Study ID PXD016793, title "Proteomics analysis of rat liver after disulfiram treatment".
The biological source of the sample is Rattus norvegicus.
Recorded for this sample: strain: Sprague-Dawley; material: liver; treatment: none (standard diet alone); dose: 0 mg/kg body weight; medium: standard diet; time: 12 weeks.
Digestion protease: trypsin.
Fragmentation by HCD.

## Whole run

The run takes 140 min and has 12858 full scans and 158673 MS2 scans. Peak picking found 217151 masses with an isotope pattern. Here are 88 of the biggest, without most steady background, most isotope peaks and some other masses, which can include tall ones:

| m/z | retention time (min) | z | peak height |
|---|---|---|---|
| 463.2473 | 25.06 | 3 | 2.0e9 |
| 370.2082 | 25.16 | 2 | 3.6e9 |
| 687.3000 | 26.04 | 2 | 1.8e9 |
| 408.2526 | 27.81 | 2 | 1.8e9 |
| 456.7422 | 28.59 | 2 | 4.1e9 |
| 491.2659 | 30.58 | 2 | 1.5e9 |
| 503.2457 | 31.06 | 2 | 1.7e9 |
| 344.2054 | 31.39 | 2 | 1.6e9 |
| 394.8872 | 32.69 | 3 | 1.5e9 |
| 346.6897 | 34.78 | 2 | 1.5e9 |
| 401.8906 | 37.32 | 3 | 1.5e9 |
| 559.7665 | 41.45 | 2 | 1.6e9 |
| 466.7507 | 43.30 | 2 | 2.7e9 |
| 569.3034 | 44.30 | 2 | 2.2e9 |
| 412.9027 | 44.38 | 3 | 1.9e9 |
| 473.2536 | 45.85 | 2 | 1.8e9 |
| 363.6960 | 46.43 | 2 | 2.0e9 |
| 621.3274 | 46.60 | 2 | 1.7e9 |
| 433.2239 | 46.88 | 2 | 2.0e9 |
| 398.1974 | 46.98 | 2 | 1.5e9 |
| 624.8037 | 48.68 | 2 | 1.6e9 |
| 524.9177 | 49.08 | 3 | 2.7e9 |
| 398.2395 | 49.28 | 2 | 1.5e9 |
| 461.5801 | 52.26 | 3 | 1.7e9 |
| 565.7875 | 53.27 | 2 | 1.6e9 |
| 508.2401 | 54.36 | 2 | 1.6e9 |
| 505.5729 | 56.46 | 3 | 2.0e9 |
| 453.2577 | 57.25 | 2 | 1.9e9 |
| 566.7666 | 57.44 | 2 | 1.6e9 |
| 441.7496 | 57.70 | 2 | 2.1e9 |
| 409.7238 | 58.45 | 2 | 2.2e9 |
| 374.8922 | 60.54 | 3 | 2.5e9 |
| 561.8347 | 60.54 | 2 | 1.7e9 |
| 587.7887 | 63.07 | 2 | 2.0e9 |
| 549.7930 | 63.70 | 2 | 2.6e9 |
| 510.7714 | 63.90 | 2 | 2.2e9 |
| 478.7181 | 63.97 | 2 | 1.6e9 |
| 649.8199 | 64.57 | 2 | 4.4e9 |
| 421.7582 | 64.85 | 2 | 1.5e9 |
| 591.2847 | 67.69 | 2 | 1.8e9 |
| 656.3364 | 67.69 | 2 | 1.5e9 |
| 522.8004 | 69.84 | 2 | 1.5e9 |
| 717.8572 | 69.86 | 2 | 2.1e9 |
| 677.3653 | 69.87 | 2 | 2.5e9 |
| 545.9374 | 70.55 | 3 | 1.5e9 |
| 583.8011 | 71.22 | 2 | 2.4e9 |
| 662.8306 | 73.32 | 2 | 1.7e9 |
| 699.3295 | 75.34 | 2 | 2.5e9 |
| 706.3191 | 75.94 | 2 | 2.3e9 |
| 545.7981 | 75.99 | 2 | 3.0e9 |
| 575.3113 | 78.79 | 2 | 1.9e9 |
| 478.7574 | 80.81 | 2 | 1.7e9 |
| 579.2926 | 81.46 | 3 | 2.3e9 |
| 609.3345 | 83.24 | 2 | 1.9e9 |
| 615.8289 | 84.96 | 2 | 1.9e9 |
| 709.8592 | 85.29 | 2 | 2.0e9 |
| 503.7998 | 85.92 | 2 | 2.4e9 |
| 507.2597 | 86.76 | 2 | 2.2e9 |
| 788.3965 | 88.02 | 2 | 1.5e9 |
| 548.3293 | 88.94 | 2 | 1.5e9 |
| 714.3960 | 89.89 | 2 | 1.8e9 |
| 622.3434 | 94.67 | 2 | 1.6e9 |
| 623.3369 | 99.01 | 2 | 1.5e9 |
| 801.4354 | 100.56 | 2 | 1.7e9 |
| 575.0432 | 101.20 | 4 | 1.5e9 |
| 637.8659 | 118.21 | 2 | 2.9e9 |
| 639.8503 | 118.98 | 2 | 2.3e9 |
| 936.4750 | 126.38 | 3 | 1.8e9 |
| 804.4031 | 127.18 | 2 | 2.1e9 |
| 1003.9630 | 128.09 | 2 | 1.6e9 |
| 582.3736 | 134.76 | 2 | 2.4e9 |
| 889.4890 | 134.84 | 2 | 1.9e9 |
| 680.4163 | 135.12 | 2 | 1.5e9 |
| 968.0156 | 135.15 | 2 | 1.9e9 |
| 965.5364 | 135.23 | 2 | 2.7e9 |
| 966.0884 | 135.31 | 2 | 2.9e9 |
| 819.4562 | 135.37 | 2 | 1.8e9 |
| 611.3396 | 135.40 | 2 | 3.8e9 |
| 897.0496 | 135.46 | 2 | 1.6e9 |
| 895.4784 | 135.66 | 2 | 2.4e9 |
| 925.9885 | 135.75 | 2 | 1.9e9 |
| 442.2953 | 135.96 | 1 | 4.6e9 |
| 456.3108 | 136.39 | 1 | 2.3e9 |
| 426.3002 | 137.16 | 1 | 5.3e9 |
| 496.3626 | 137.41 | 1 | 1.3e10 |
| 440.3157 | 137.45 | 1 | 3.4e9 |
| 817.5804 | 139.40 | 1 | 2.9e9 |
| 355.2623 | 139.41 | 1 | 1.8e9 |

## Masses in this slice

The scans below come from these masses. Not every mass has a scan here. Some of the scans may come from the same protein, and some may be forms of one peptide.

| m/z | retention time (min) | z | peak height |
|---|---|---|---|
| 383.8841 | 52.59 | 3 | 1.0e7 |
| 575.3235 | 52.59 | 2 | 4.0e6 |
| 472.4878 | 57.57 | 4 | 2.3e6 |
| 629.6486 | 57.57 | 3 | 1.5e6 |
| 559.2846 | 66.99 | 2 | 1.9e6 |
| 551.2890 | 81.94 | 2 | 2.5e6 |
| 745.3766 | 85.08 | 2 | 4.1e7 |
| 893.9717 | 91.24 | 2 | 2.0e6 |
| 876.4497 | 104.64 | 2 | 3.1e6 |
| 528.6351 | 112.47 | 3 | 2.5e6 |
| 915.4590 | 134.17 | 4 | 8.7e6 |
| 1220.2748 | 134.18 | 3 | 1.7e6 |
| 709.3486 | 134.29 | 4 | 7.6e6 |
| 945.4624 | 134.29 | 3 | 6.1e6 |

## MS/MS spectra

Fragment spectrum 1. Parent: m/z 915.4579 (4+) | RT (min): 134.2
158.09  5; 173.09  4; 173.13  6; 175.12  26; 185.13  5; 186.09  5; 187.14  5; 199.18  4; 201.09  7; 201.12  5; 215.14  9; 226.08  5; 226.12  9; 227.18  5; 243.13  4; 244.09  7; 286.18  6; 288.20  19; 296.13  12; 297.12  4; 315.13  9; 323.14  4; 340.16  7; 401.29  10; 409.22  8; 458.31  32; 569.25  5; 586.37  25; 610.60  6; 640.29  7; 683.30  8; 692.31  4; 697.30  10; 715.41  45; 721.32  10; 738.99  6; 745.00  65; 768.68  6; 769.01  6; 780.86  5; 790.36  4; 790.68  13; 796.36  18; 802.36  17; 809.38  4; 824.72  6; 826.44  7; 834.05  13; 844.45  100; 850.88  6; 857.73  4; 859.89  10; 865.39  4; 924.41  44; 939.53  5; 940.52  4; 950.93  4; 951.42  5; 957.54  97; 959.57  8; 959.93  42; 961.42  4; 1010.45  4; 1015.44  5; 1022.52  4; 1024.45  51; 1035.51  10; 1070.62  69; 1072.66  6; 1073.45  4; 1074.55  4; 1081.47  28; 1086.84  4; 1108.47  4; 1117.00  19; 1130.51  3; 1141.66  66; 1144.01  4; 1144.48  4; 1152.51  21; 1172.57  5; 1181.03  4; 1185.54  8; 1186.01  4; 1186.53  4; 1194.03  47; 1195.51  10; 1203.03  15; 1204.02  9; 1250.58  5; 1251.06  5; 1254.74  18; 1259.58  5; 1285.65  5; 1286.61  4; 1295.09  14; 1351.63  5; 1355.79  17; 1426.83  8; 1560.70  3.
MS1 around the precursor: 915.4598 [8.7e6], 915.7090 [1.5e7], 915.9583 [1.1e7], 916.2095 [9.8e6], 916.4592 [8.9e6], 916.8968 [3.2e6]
Possible identities:
- SAHLC[Carbamidomethyl]QPAGIHIC[Carbamidomethyl]DGTEAENAATLALLEEQGLIR | confident
From: Phosphoenolpyruvate carboxykinase [GTP], mitochondrial (Pck2, F1LQJ7)
Explained peaks: 844.45 is y7 | 957.54 is y8 | 1070.62 is y9 | 1141.66 is y10 | 745.00 is b21^3 | 1024.45 is b19^2 | 1194.03 is b23-H2O^2 | 715.41 is y6 | 924.41 is b17^2 | 959.93 is b18^2 | 458.31 is y4 | 1081.47 is b20^2 | 175.12 is y1 | 586.37 is y5 | 1152.51 is b22^2 | 288.20 is y2 | 1117.00 is b21^2 | 1254.74 is y11 | 1355.79 is y12 | 802.36 is b23^3 | 1203.03 is b23^2 | 1295.09 is b25^2 | 296.13 is b3 | 859.89 is b16^2 | 721.32 is b20^3 | 401.29 is y3 | 1035.51 is b10 | 226.12 is int(QP) | 315.13 is int(AEN) | 215.14 is int(TL) | 409.22 is b4 | 1426.83 is y13 | 683.30 is b19^3 | 826.44 is y7-H2O | 640.29 is b18^3 | 201.09 is int(EA) | 244.09 is int(EN) | 768.68 is b22^3 | 850.88 is b16-H2O^2 | 286.18 is int(ATL) | 1015.44 is b19-H2O^2 | 1251.06 is b24-NH3^2 | 780.86 is b14^2 | 158.09 is y1-NH3 | 226.08 is int(EN-H2O) | 227.18 is int(LL) | 1351.63 is b26^2 | 951.42 is b18-NH3^2 | 1259.58 is b24^2 | 939.53 is y8-H2O | 1285.65 is b12 | 1172.57 is b11 | 1250.58 is b24-H2O^2 | 569.25 is b5 | 185.13 is int(LA) | 186.09 is int(NA) | 187.14 is int(TL-CO) | 950.93 is b18-H2O^2 | 199.18 is int(LL-CO) | 243.13 is int(LE) | 297.12 is int(AEN-H2O) | 865.39 is b8 | 173.09 is int(AT) | 1086.84 is b31^3 | 1560.70 is b14

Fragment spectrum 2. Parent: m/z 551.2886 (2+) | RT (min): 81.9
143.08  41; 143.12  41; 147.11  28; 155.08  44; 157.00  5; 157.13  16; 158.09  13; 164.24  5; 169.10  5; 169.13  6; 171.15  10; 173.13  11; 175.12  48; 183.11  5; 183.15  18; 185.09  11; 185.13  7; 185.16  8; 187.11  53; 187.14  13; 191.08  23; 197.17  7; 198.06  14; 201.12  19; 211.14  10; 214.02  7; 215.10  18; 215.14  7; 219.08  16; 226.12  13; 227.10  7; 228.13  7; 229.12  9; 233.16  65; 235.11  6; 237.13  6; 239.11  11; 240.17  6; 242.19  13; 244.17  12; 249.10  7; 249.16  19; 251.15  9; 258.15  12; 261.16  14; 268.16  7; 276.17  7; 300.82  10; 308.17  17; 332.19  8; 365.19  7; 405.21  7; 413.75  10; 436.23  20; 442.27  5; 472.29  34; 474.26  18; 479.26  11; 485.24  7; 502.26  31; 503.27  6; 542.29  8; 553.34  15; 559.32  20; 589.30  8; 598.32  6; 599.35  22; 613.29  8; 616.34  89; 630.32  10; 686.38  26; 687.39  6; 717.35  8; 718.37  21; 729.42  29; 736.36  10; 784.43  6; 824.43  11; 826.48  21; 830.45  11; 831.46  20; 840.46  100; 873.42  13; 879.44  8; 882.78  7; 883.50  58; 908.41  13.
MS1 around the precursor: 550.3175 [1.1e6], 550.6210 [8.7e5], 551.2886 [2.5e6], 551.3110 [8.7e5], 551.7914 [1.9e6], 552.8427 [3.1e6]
Possible identities:
- SMGPLGSPLSR | confident
From: Phosphoenolpyruvate carboxykinase [GTP], mitochondrial (Pck2, F1LQJ7)
Explained peaks: 616.34 is y6 | 883.50 is y9 | 175.12 is y1 | 472.29 is y4 | 729.42 is y7 | 191.08 is a2 | 826.48 is y8 | 559.32 is y5 | 219.08 is b2 | 158.09 is y1-NH3 | 258.15 is int(LGS) | 413.75 is y8^2 | 268.16 is int(GPL)

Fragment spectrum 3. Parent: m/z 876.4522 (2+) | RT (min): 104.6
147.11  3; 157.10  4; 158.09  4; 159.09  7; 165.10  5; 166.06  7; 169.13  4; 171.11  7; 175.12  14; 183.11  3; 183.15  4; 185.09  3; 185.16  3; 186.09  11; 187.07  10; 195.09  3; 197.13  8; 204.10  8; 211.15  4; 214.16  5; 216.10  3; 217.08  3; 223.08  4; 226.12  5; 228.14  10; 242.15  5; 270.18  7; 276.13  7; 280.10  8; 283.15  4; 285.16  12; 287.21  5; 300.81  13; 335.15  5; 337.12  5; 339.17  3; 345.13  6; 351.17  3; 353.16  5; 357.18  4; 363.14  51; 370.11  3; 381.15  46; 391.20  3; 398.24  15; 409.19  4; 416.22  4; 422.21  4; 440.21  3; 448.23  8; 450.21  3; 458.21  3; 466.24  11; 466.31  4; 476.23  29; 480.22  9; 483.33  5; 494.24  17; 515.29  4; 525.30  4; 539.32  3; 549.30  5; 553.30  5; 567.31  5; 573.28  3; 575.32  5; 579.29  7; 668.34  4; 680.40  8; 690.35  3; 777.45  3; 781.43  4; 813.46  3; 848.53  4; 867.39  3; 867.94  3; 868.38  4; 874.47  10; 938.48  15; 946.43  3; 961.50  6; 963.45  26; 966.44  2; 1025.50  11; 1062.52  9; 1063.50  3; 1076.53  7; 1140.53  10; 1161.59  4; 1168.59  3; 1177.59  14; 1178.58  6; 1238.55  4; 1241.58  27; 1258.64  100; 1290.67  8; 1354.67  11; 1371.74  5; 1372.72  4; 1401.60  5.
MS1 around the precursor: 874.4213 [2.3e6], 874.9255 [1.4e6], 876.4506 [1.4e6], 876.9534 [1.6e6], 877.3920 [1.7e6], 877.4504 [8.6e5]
Possible identities:
- IGVQLTDSPYVVASM[Oxidation]R | confident
From: Phosphoenolpyruvate carboxykinase [GTP], mitochondrial (Pck2, F1LQJ7)
Explained peaks: 1241.58 is y11 | 398.24 is b4 | 938.48 is y8 | 1177.59 is y11-CH4SO | 175.12 is y1 | 1354.67 is y12 | 1025.50 is y9 | 1140.53 is y10 | 874.47 is y8-CH4SO | 480.22 is y4 | 1290.67 is y12-CH4SO | 579.29 is y5 | 1076.53 is y10-CH4SO | 270.18 is b3 | 171.11 is b2 | 409.19 is y3 | 515.29 is y5-CH4SO | 416.22 is y4-CH4SO | 158.09 is y1-NH3 | 867.94 is precursor-NH3^2

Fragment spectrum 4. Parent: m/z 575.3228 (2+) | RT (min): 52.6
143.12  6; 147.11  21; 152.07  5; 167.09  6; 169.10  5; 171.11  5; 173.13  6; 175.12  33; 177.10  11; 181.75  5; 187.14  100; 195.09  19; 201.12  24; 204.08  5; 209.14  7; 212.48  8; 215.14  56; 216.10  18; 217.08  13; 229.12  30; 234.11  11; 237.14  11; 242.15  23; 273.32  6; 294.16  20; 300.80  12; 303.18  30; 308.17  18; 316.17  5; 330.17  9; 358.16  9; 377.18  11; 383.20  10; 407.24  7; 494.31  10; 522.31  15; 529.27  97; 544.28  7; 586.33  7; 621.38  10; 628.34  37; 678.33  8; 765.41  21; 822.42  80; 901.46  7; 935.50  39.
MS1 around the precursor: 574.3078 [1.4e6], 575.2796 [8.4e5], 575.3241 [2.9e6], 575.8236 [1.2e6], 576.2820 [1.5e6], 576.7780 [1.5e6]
Possible identities:
- TLIGHVPEQR | confident
From: Phosphoenolpyruvate carboxykinase [GTP], mitochondrial (Pck2, F1LQJ7)
Explained peaks: 187.14 is a2 | 529.27 is y4 | 822.42 is y7 | 215.14 is b2 | 935.50 is y8 | 628.34 is y5 | 175.12 is y1 | 303.18 is y2 | 765.41 is y6 | 294.16 is int(GHV) | 195.09 is int(GH) | 308.17 is int(IGH) | 522.31 is b5 | 237.14 is int(HV) | 621.38 is b6 | 494.31 is a5 | 383.20 is y6^2 | 209.14 is int(HV-CO) | 407.24 is int(IGHV) | 143.12 is int(IG-CO) | 167.09 is int(GH-CO) | 171.11 is int(IG)

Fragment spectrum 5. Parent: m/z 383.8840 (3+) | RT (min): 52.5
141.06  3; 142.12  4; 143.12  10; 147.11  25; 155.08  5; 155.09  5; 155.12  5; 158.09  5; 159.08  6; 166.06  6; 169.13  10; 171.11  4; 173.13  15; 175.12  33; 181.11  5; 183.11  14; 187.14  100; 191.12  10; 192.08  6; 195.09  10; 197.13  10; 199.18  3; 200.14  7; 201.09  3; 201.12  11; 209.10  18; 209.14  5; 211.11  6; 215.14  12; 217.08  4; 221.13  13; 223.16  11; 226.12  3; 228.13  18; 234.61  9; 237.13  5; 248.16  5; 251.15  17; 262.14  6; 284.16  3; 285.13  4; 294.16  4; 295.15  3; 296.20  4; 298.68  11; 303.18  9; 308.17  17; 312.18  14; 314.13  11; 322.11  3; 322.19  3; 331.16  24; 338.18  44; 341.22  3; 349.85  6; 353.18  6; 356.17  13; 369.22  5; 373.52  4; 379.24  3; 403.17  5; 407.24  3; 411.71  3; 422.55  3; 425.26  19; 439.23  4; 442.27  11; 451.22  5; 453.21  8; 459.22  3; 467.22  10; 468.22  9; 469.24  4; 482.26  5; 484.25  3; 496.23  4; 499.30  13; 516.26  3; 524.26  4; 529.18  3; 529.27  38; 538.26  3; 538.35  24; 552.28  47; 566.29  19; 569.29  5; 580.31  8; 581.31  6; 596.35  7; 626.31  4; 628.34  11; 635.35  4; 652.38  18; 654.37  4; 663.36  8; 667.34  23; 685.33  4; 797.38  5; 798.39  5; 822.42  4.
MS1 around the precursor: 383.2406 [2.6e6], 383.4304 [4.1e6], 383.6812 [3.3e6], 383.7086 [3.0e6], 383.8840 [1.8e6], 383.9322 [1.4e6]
The same neutral mass as scan 4, in a different charge state and at about the same time. Recurring here: scan 4's b2, y1, y2, y4, y5 and y7.
Possible identities:
- TLIGHVPEQR | confident
From: Phosphoenolpyruvate carboxykinase [GTP], mitochondrial (Pck2, F1LQJ7)
Explained peaks: 187.14 is a2 | 529.27 is y4 | 175.12 is y1 | 308.17 is int(IGH) | 215.14 is b2 | 628.34 is y5 | 197.13 is b2-H2O | 303.18 is y2 | 158.09 is y1-NH3 | 294.16 is int(GHV) | 822.42 is y7 | 411.71 is y7^2 | 407.24 is int(IGHV)

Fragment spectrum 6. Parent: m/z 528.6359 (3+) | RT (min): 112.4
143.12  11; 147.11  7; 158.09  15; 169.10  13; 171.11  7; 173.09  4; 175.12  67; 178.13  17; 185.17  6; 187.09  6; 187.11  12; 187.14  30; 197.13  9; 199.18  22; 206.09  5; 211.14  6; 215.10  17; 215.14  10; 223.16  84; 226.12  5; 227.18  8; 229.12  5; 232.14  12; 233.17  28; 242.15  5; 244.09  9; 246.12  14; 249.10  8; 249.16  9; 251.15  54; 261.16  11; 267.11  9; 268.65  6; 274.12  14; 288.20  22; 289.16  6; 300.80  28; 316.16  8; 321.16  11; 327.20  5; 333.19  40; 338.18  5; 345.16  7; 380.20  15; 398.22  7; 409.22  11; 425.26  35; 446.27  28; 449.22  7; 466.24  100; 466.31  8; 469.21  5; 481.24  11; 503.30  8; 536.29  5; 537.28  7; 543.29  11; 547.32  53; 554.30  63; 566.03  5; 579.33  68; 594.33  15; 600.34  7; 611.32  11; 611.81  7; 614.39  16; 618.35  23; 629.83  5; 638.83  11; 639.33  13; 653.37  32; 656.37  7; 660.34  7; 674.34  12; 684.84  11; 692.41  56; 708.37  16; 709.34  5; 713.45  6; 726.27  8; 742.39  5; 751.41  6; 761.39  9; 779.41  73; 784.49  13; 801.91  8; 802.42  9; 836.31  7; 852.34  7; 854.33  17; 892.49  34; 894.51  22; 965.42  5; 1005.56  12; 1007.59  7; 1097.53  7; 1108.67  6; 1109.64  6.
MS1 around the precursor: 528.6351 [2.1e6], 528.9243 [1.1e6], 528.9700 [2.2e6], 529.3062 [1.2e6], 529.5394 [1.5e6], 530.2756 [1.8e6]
Possible identities:
- TLEHINAILLGAYR | confident
From: Phosphatidylcholine-sterol acyltransferase (Lcat, P18424)
Explained peaks: 466.24 is y4 | 779.41 is b7 | 579.33 is y5 | 175.12 is y1 | 692.41 is y6 | 892.49 is b8 | 187.14 is a2 | 708.37 is b6 | 158.09 is y1-NH3 | 594.33 is b5 | 1005.56 is b9 | 409.22 is y3 | 321.16 is y2-NH3 | 481.24 is b4 | 215.14 is b2 | 761.39 is b7-H2O | 197.13 is b2-H2O | 449.22 is y4-NH3 | 751.41 is a7 | 242.15 is int(LGA) | 338.18 is y2
Apparently also in the isolation window: HIFLGQGDHTLGALVEHLR (4+, m/z 529.04): 251.15 is b2 | 288.20 is y2 | 398.22 is b3 | 425.26 is y3 | 554.30 is y4 | 653.37 is y5 | 894.51 is y8

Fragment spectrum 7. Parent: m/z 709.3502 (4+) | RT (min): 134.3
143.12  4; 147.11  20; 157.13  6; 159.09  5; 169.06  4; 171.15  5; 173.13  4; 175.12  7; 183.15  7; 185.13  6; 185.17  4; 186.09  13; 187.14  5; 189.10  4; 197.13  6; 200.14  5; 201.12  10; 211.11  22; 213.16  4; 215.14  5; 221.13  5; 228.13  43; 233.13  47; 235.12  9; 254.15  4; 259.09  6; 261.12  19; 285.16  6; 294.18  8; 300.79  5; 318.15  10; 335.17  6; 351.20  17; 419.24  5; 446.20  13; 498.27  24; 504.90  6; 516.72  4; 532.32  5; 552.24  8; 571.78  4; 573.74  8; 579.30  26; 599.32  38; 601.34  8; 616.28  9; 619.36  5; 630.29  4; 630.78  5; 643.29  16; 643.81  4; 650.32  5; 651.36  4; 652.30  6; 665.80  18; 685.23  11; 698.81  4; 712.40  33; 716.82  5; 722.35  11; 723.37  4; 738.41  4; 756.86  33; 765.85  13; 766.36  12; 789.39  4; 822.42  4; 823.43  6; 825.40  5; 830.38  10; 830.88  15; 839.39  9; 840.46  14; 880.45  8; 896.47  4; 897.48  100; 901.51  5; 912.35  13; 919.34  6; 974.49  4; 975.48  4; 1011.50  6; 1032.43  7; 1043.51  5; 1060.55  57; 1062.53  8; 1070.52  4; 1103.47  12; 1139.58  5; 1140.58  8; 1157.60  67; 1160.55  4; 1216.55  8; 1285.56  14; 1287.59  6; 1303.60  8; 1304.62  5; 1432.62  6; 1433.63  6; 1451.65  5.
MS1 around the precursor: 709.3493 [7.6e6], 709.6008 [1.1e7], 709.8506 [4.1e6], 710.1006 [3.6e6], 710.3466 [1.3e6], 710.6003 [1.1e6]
Possible identities:
- VQGGC[Carbamidomethyl]DSAHPHLALSFPYGQLTFGFK | confident
From: Cd68 molecule (Cd68, F7F2B3)
Explained peaks: 897.48 is y8 | 1157.60 is y10 | 1060.55 is y9 | 233.13 is int(PY-CO) | 228.13 is b2 | 599.32 is y5 | 712.40 is y6 | 756.86 is b15-H2O^2 | 579.30 is y10^2 | 498.27 is y4 | 211.11 is b2-NH3 | 147.11 is y1 | 261.12 is int(PY) | 665.80 is b13^2 | 351.20 is y3 | 830.88 is b16-NH3^2 | 840.46 is y7 | 765.85 is b15^2 | 446.20 is int(PYGQ) | 186.09 is int(QG) | 912.35 is b9 | 722.35 is b14^2 | 201.12 is int(LS) | 318.15 is int(PYG) | 830.38 is b16-H2O^2 | 235.12 is int(HP) | 839.39 is b16^2 | 573.74 is b11^2 | 880.45 is y8-NH3 | 1140.58 is y10-NH3 | 294.18 is y2 | 823.43 is y7-NH3 | 197.13 is int(LT-H2O) | 185.13 is int(LA) | 285.16 is b3 | 157.13 is int(LA-CO) | 1139.58 is y10-H2O | 419.24 is int(PHLA) | 1043.51 is y9-NH3 | 215.14 is int(LT) | 619.36 is int(PHLALS) | 200.14 is a2 | 532.32 is int(PHLAL) | 187.14 is int(LT-CO) | 630.78 is b12^2 iso1 | 630.29 is b12^2 | 1160.55 is b22-NH3^2 | 173.13 is int(LS-CO)

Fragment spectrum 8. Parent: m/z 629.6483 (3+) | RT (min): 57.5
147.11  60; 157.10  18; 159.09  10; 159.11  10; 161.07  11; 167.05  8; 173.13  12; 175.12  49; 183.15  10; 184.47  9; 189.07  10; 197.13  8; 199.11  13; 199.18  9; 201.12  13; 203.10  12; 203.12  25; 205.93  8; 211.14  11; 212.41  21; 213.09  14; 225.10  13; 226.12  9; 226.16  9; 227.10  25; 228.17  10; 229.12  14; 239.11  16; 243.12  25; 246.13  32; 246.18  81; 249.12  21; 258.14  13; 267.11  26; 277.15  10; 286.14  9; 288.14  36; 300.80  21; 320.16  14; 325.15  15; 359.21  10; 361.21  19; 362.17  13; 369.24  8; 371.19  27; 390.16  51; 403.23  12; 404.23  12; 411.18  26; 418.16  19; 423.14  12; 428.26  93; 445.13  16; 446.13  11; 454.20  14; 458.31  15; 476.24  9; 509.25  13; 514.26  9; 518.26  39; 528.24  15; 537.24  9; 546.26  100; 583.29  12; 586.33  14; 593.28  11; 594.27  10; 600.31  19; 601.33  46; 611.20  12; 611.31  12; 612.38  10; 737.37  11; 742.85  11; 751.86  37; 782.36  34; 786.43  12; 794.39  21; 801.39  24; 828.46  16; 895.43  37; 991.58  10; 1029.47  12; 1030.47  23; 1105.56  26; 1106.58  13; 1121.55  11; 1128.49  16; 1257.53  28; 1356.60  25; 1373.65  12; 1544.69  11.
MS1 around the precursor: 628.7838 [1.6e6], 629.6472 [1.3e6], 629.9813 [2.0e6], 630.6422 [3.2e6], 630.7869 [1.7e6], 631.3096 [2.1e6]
Possible identities:
- C[Carbamidomethyl]LHSVGQPLTGHGDPVGR | fairly confident
From: Phosphoenolpyruvate carboxykinase [GTP], mitochondrial (Pck2, F1LQJ7)
Explained peaks: 428.26 is y4 | 175.12 is y1 | 895.43 is y9 | 782.36 is b7 | 246.13 is a2 | 411.18 is b3 | 1105.56 is y11 | 794.39 is y8 | 600.31 is y6 | 583.29 is y6-NH3 | 737.37 is y7

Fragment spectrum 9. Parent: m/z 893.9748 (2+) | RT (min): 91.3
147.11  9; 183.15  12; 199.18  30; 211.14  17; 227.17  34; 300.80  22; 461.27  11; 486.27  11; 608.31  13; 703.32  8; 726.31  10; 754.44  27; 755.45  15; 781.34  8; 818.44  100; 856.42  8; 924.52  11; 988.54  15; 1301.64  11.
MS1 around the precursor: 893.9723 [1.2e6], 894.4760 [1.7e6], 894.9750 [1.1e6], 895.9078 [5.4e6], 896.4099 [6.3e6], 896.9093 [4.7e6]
Possible identities:
- ILASGDNQGIPIM[Oxidation]SNIK | fairly confident
From: Phosphatidylcholine-sterol acyltransferase (Lcat, P18424)
Explained peaks: 818.44 is y7 | 227.17 is b2 | 199.18 is a2 | 211.14 is int(IP) | 988.54 is y9 | 608.31 is y5 | 183.15 is int(IP-CO) | 486.27 is y9-NH3^2 | 461.27 is y4 | 147.11 is y1 | 856.42 is b9

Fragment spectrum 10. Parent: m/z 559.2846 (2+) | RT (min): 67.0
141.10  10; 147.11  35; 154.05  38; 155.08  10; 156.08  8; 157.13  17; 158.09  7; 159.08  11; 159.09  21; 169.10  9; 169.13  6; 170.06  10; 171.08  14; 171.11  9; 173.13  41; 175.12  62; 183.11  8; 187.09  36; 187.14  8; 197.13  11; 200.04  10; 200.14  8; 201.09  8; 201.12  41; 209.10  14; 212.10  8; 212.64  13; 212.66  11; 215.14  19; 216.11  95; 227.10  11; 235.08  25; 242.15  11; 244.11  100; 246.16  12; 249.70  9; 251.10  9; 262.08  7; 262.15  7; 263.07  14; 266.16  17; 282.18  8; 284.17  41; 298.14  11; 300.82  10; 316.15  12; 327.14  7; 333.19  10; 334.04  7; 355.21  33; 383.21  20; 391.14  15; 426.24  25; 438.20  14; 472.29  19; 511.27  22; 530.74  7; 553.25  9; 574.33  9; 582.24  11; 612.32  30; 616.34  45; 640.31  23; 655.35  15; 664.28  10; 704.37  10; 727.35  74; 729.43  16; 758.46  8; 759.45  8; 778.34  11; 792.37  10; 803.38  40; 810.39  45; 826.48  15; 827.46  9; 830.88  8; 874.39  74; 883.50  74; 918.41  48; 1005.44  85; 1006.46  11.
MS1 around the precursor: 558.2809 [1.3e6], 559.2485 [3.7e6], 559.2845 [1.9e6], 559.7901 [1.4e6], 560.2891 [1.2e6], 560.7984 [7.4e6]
Relative to scan 2, the neutral mass is about 15.99 Da heavier. Shared peaks include scan 2's y1, y4, y6, y7, y8 and y9. Shifted by that mass: scan 2's b2 to 235.08.
Possible identities:
- SM[Oxidation]GPLGSPLSR | confident
From: Phosphoenolpyruvate carboxykinase [GTP], mitochondrial (Pck2, F1LQJ7)
Explained peaks: 883.50 is y9 | 175.12 is y1 | 616.34 is y6 | 235.08 is b2 | 472.29 is y4 | 729.43 is y7 | 826.48 is y8 | 171.08 is b2-CH4SO | 262.15 is y2 | 158.09 is y1-NH3

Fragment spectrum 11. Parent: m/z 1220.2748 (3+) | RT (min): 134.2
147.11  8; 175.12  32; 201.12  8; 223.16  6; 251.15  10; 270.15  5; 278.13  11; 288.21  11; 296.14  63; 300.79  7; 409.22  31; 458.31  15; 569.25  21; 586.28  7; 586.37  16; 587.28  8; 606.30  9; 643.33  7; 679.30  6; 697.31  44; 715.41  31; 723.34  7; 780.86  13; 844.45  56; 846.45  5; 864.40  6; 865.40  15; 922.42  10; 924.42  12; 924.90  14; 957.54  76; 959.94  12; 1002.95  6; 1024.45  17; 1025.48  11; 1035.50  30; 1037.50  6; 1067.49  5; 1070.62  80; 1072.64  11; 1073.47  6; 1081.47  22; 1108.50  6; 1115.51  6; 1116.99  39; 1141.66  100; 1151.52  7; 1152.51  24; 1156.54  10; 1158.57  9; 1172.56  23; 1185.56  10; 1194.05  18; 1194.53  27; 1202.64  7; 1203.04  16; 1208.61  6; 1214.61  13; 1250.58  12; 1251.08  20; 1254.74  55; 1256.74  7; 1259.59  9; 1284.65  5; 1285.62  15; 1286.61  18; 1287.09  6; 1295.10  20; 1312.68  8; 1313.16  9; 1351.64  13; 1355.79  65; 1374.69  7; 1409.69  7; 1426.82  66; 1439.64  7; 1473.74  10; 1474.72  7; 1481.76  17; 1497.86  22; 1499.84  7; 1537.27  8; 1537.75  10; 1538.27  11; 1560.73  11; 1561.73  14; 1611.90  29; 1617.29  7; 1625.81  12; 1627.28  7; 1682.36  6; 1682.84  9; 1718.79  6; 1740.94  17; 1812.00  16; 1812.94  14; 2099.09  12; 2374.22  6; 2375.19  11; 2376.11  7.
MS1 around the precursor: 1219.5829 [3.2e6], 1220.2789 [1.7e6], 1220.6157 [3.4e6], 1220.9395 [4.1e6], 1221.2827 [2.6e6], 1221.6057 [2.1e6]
The same neutral mass as scan 1, at another charge and at about the same time. Recurring here: that scan's y6, y7, y8, y9, y10, y11, y12 and y13.
Possible identities:
- SAHLC[Carbamidomethyl]QPAGIHIC[Carbamidomethyl]DGTEAENAATLALLEEQGLIR | confident
From: Phosphoenolpyruvate carboxykinase [GTP], mitochondrial (Pck2, F1LQJ7)
Explained peaks: 1141.66 is y10 | 1070.62 is y9 | 957.54 is y8 | 1426.82 is y13 | 1355.79 is y12 | 296.14 is b3 | 844.45 is y7 | 1254.74 is y11 | 697.31 is b6 | 1116.99 is b21^2 | 175.12 is y1 | 715.41 is y6 | 409.22 is b4 | 1035.50 is b10 | 1611.90 is y15 | 1194.53 is b23-NH3^2 | 1152.51 is b22^2 | 1172.56 is b11 | 1081.47 is b20^2 | 1497.86 is y14 | 569.25 is b5 | 1295.10 is b25^2 | 1251.08 is b24-NH3^2 | 1194.05 is b23-H2O^2 | 1740.94 is y16 | 1024.45 is b19^2 | 1481.76 is y28^2 | 1812.00 is y17 | 586.37 is y5 | 1203.04 is b23^2 | 1285.62 is b12 | 458.31 is y4 | 865.40 is b8 | 1561.73 is b14 iso1 | 1351.64 is b26^2 | 780.86 is b14^2 | 1214.61 is precursor-NH3^3 | 959.94 is b18^2 | 2099.09 is y20 | 924.42 is b17^2 | 1625.81 is y30^2 | 1250.58 is b24-H2O^2 | 1560.73 is b14 | 278.13 is b3-H2O | 288.21 is y2 | 922.42 is b9 | 251.15 is int(HL) | 1259.59 is b24^2 | 1537.27 is y29-NH3^2 | 1617.29 is y30-NH3^2 | 723.34 is b13^2 | 643.33 is b12^2 | 1682.36 is y31^2 | 679.30 is b6-H2O | 223.16 is int(HL-CO) | 1718.79 is b16

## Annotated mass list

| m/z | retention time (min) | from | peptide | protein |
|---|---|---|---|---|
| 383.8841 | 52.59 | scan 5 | TLIGHVPEQR | Pck2 |
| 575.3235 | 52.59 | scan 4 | TLIGHVPEQR | Pck2 |
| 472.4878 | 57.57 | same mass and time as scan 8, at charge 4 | C[Carbamidomethyl]LHSVGQPLTGHGDPVGR | Pck2 |
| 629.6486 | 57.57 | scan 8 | C[Carbamidomethyl]LHSVGQPLTGHGDPVGR | Pck2 |
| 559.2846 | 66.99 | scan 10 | SM[Oxidation]GPLGSPLSR | Pck2 |
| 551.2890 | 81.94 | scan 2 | SMGPLGSPLSR | Pck2 |
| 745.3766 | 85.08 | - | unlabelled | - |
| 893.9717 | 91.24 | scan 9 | ILASGDNQGIPIM[Oxidation]SNIK | Lcat |
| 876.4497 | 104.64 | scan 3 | IGVQLTDSPYVVASM[Oxidation]R | Pck2 |
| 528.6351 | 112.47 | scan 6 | TLEHINAILLGAYR | Lcat |
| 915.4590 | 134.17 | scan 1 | SAHLC[Carbamidomethyl]QPAGIHIC[Carbamidomethyl]DGTEAENAATLALLEEQGLIR | Pck2 |
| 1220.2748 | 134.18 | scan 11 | SAHLC[Carbamidomethyl]QPAGIHIC[Carbamidomethyl]DGTEAENAATLALLEEQGLIR | Pck2 |
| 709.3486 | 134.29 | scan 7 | VQGGC[Carbamidomethyl]DSAHPHLALSFPYGQLTFGFK | Cd68 |
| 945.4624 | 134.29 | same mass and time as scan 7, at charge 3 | VQGGC[Carbamidomethyl]DSAHPHLALSFPYGQLTFGFK | Cd68 |

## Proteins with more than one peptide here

- Scans 1, 2, 3, 4, 5, 8, 10 and 11: 5 peptides of Phosphoenolpyruvate carboxykinase [GTP], mitochondrial (Pck2, F1LQJ7). These scans cover residues 78-111, 190-216, 237-254 and 262-271 of its 667 residues.
- Scans 6 and 9: 2 peptides of Phosphatidylcholine-sterol acyltransferase (Lcat, P18424). These scans cover residues 246-262 and 410-423 of its 440 residues.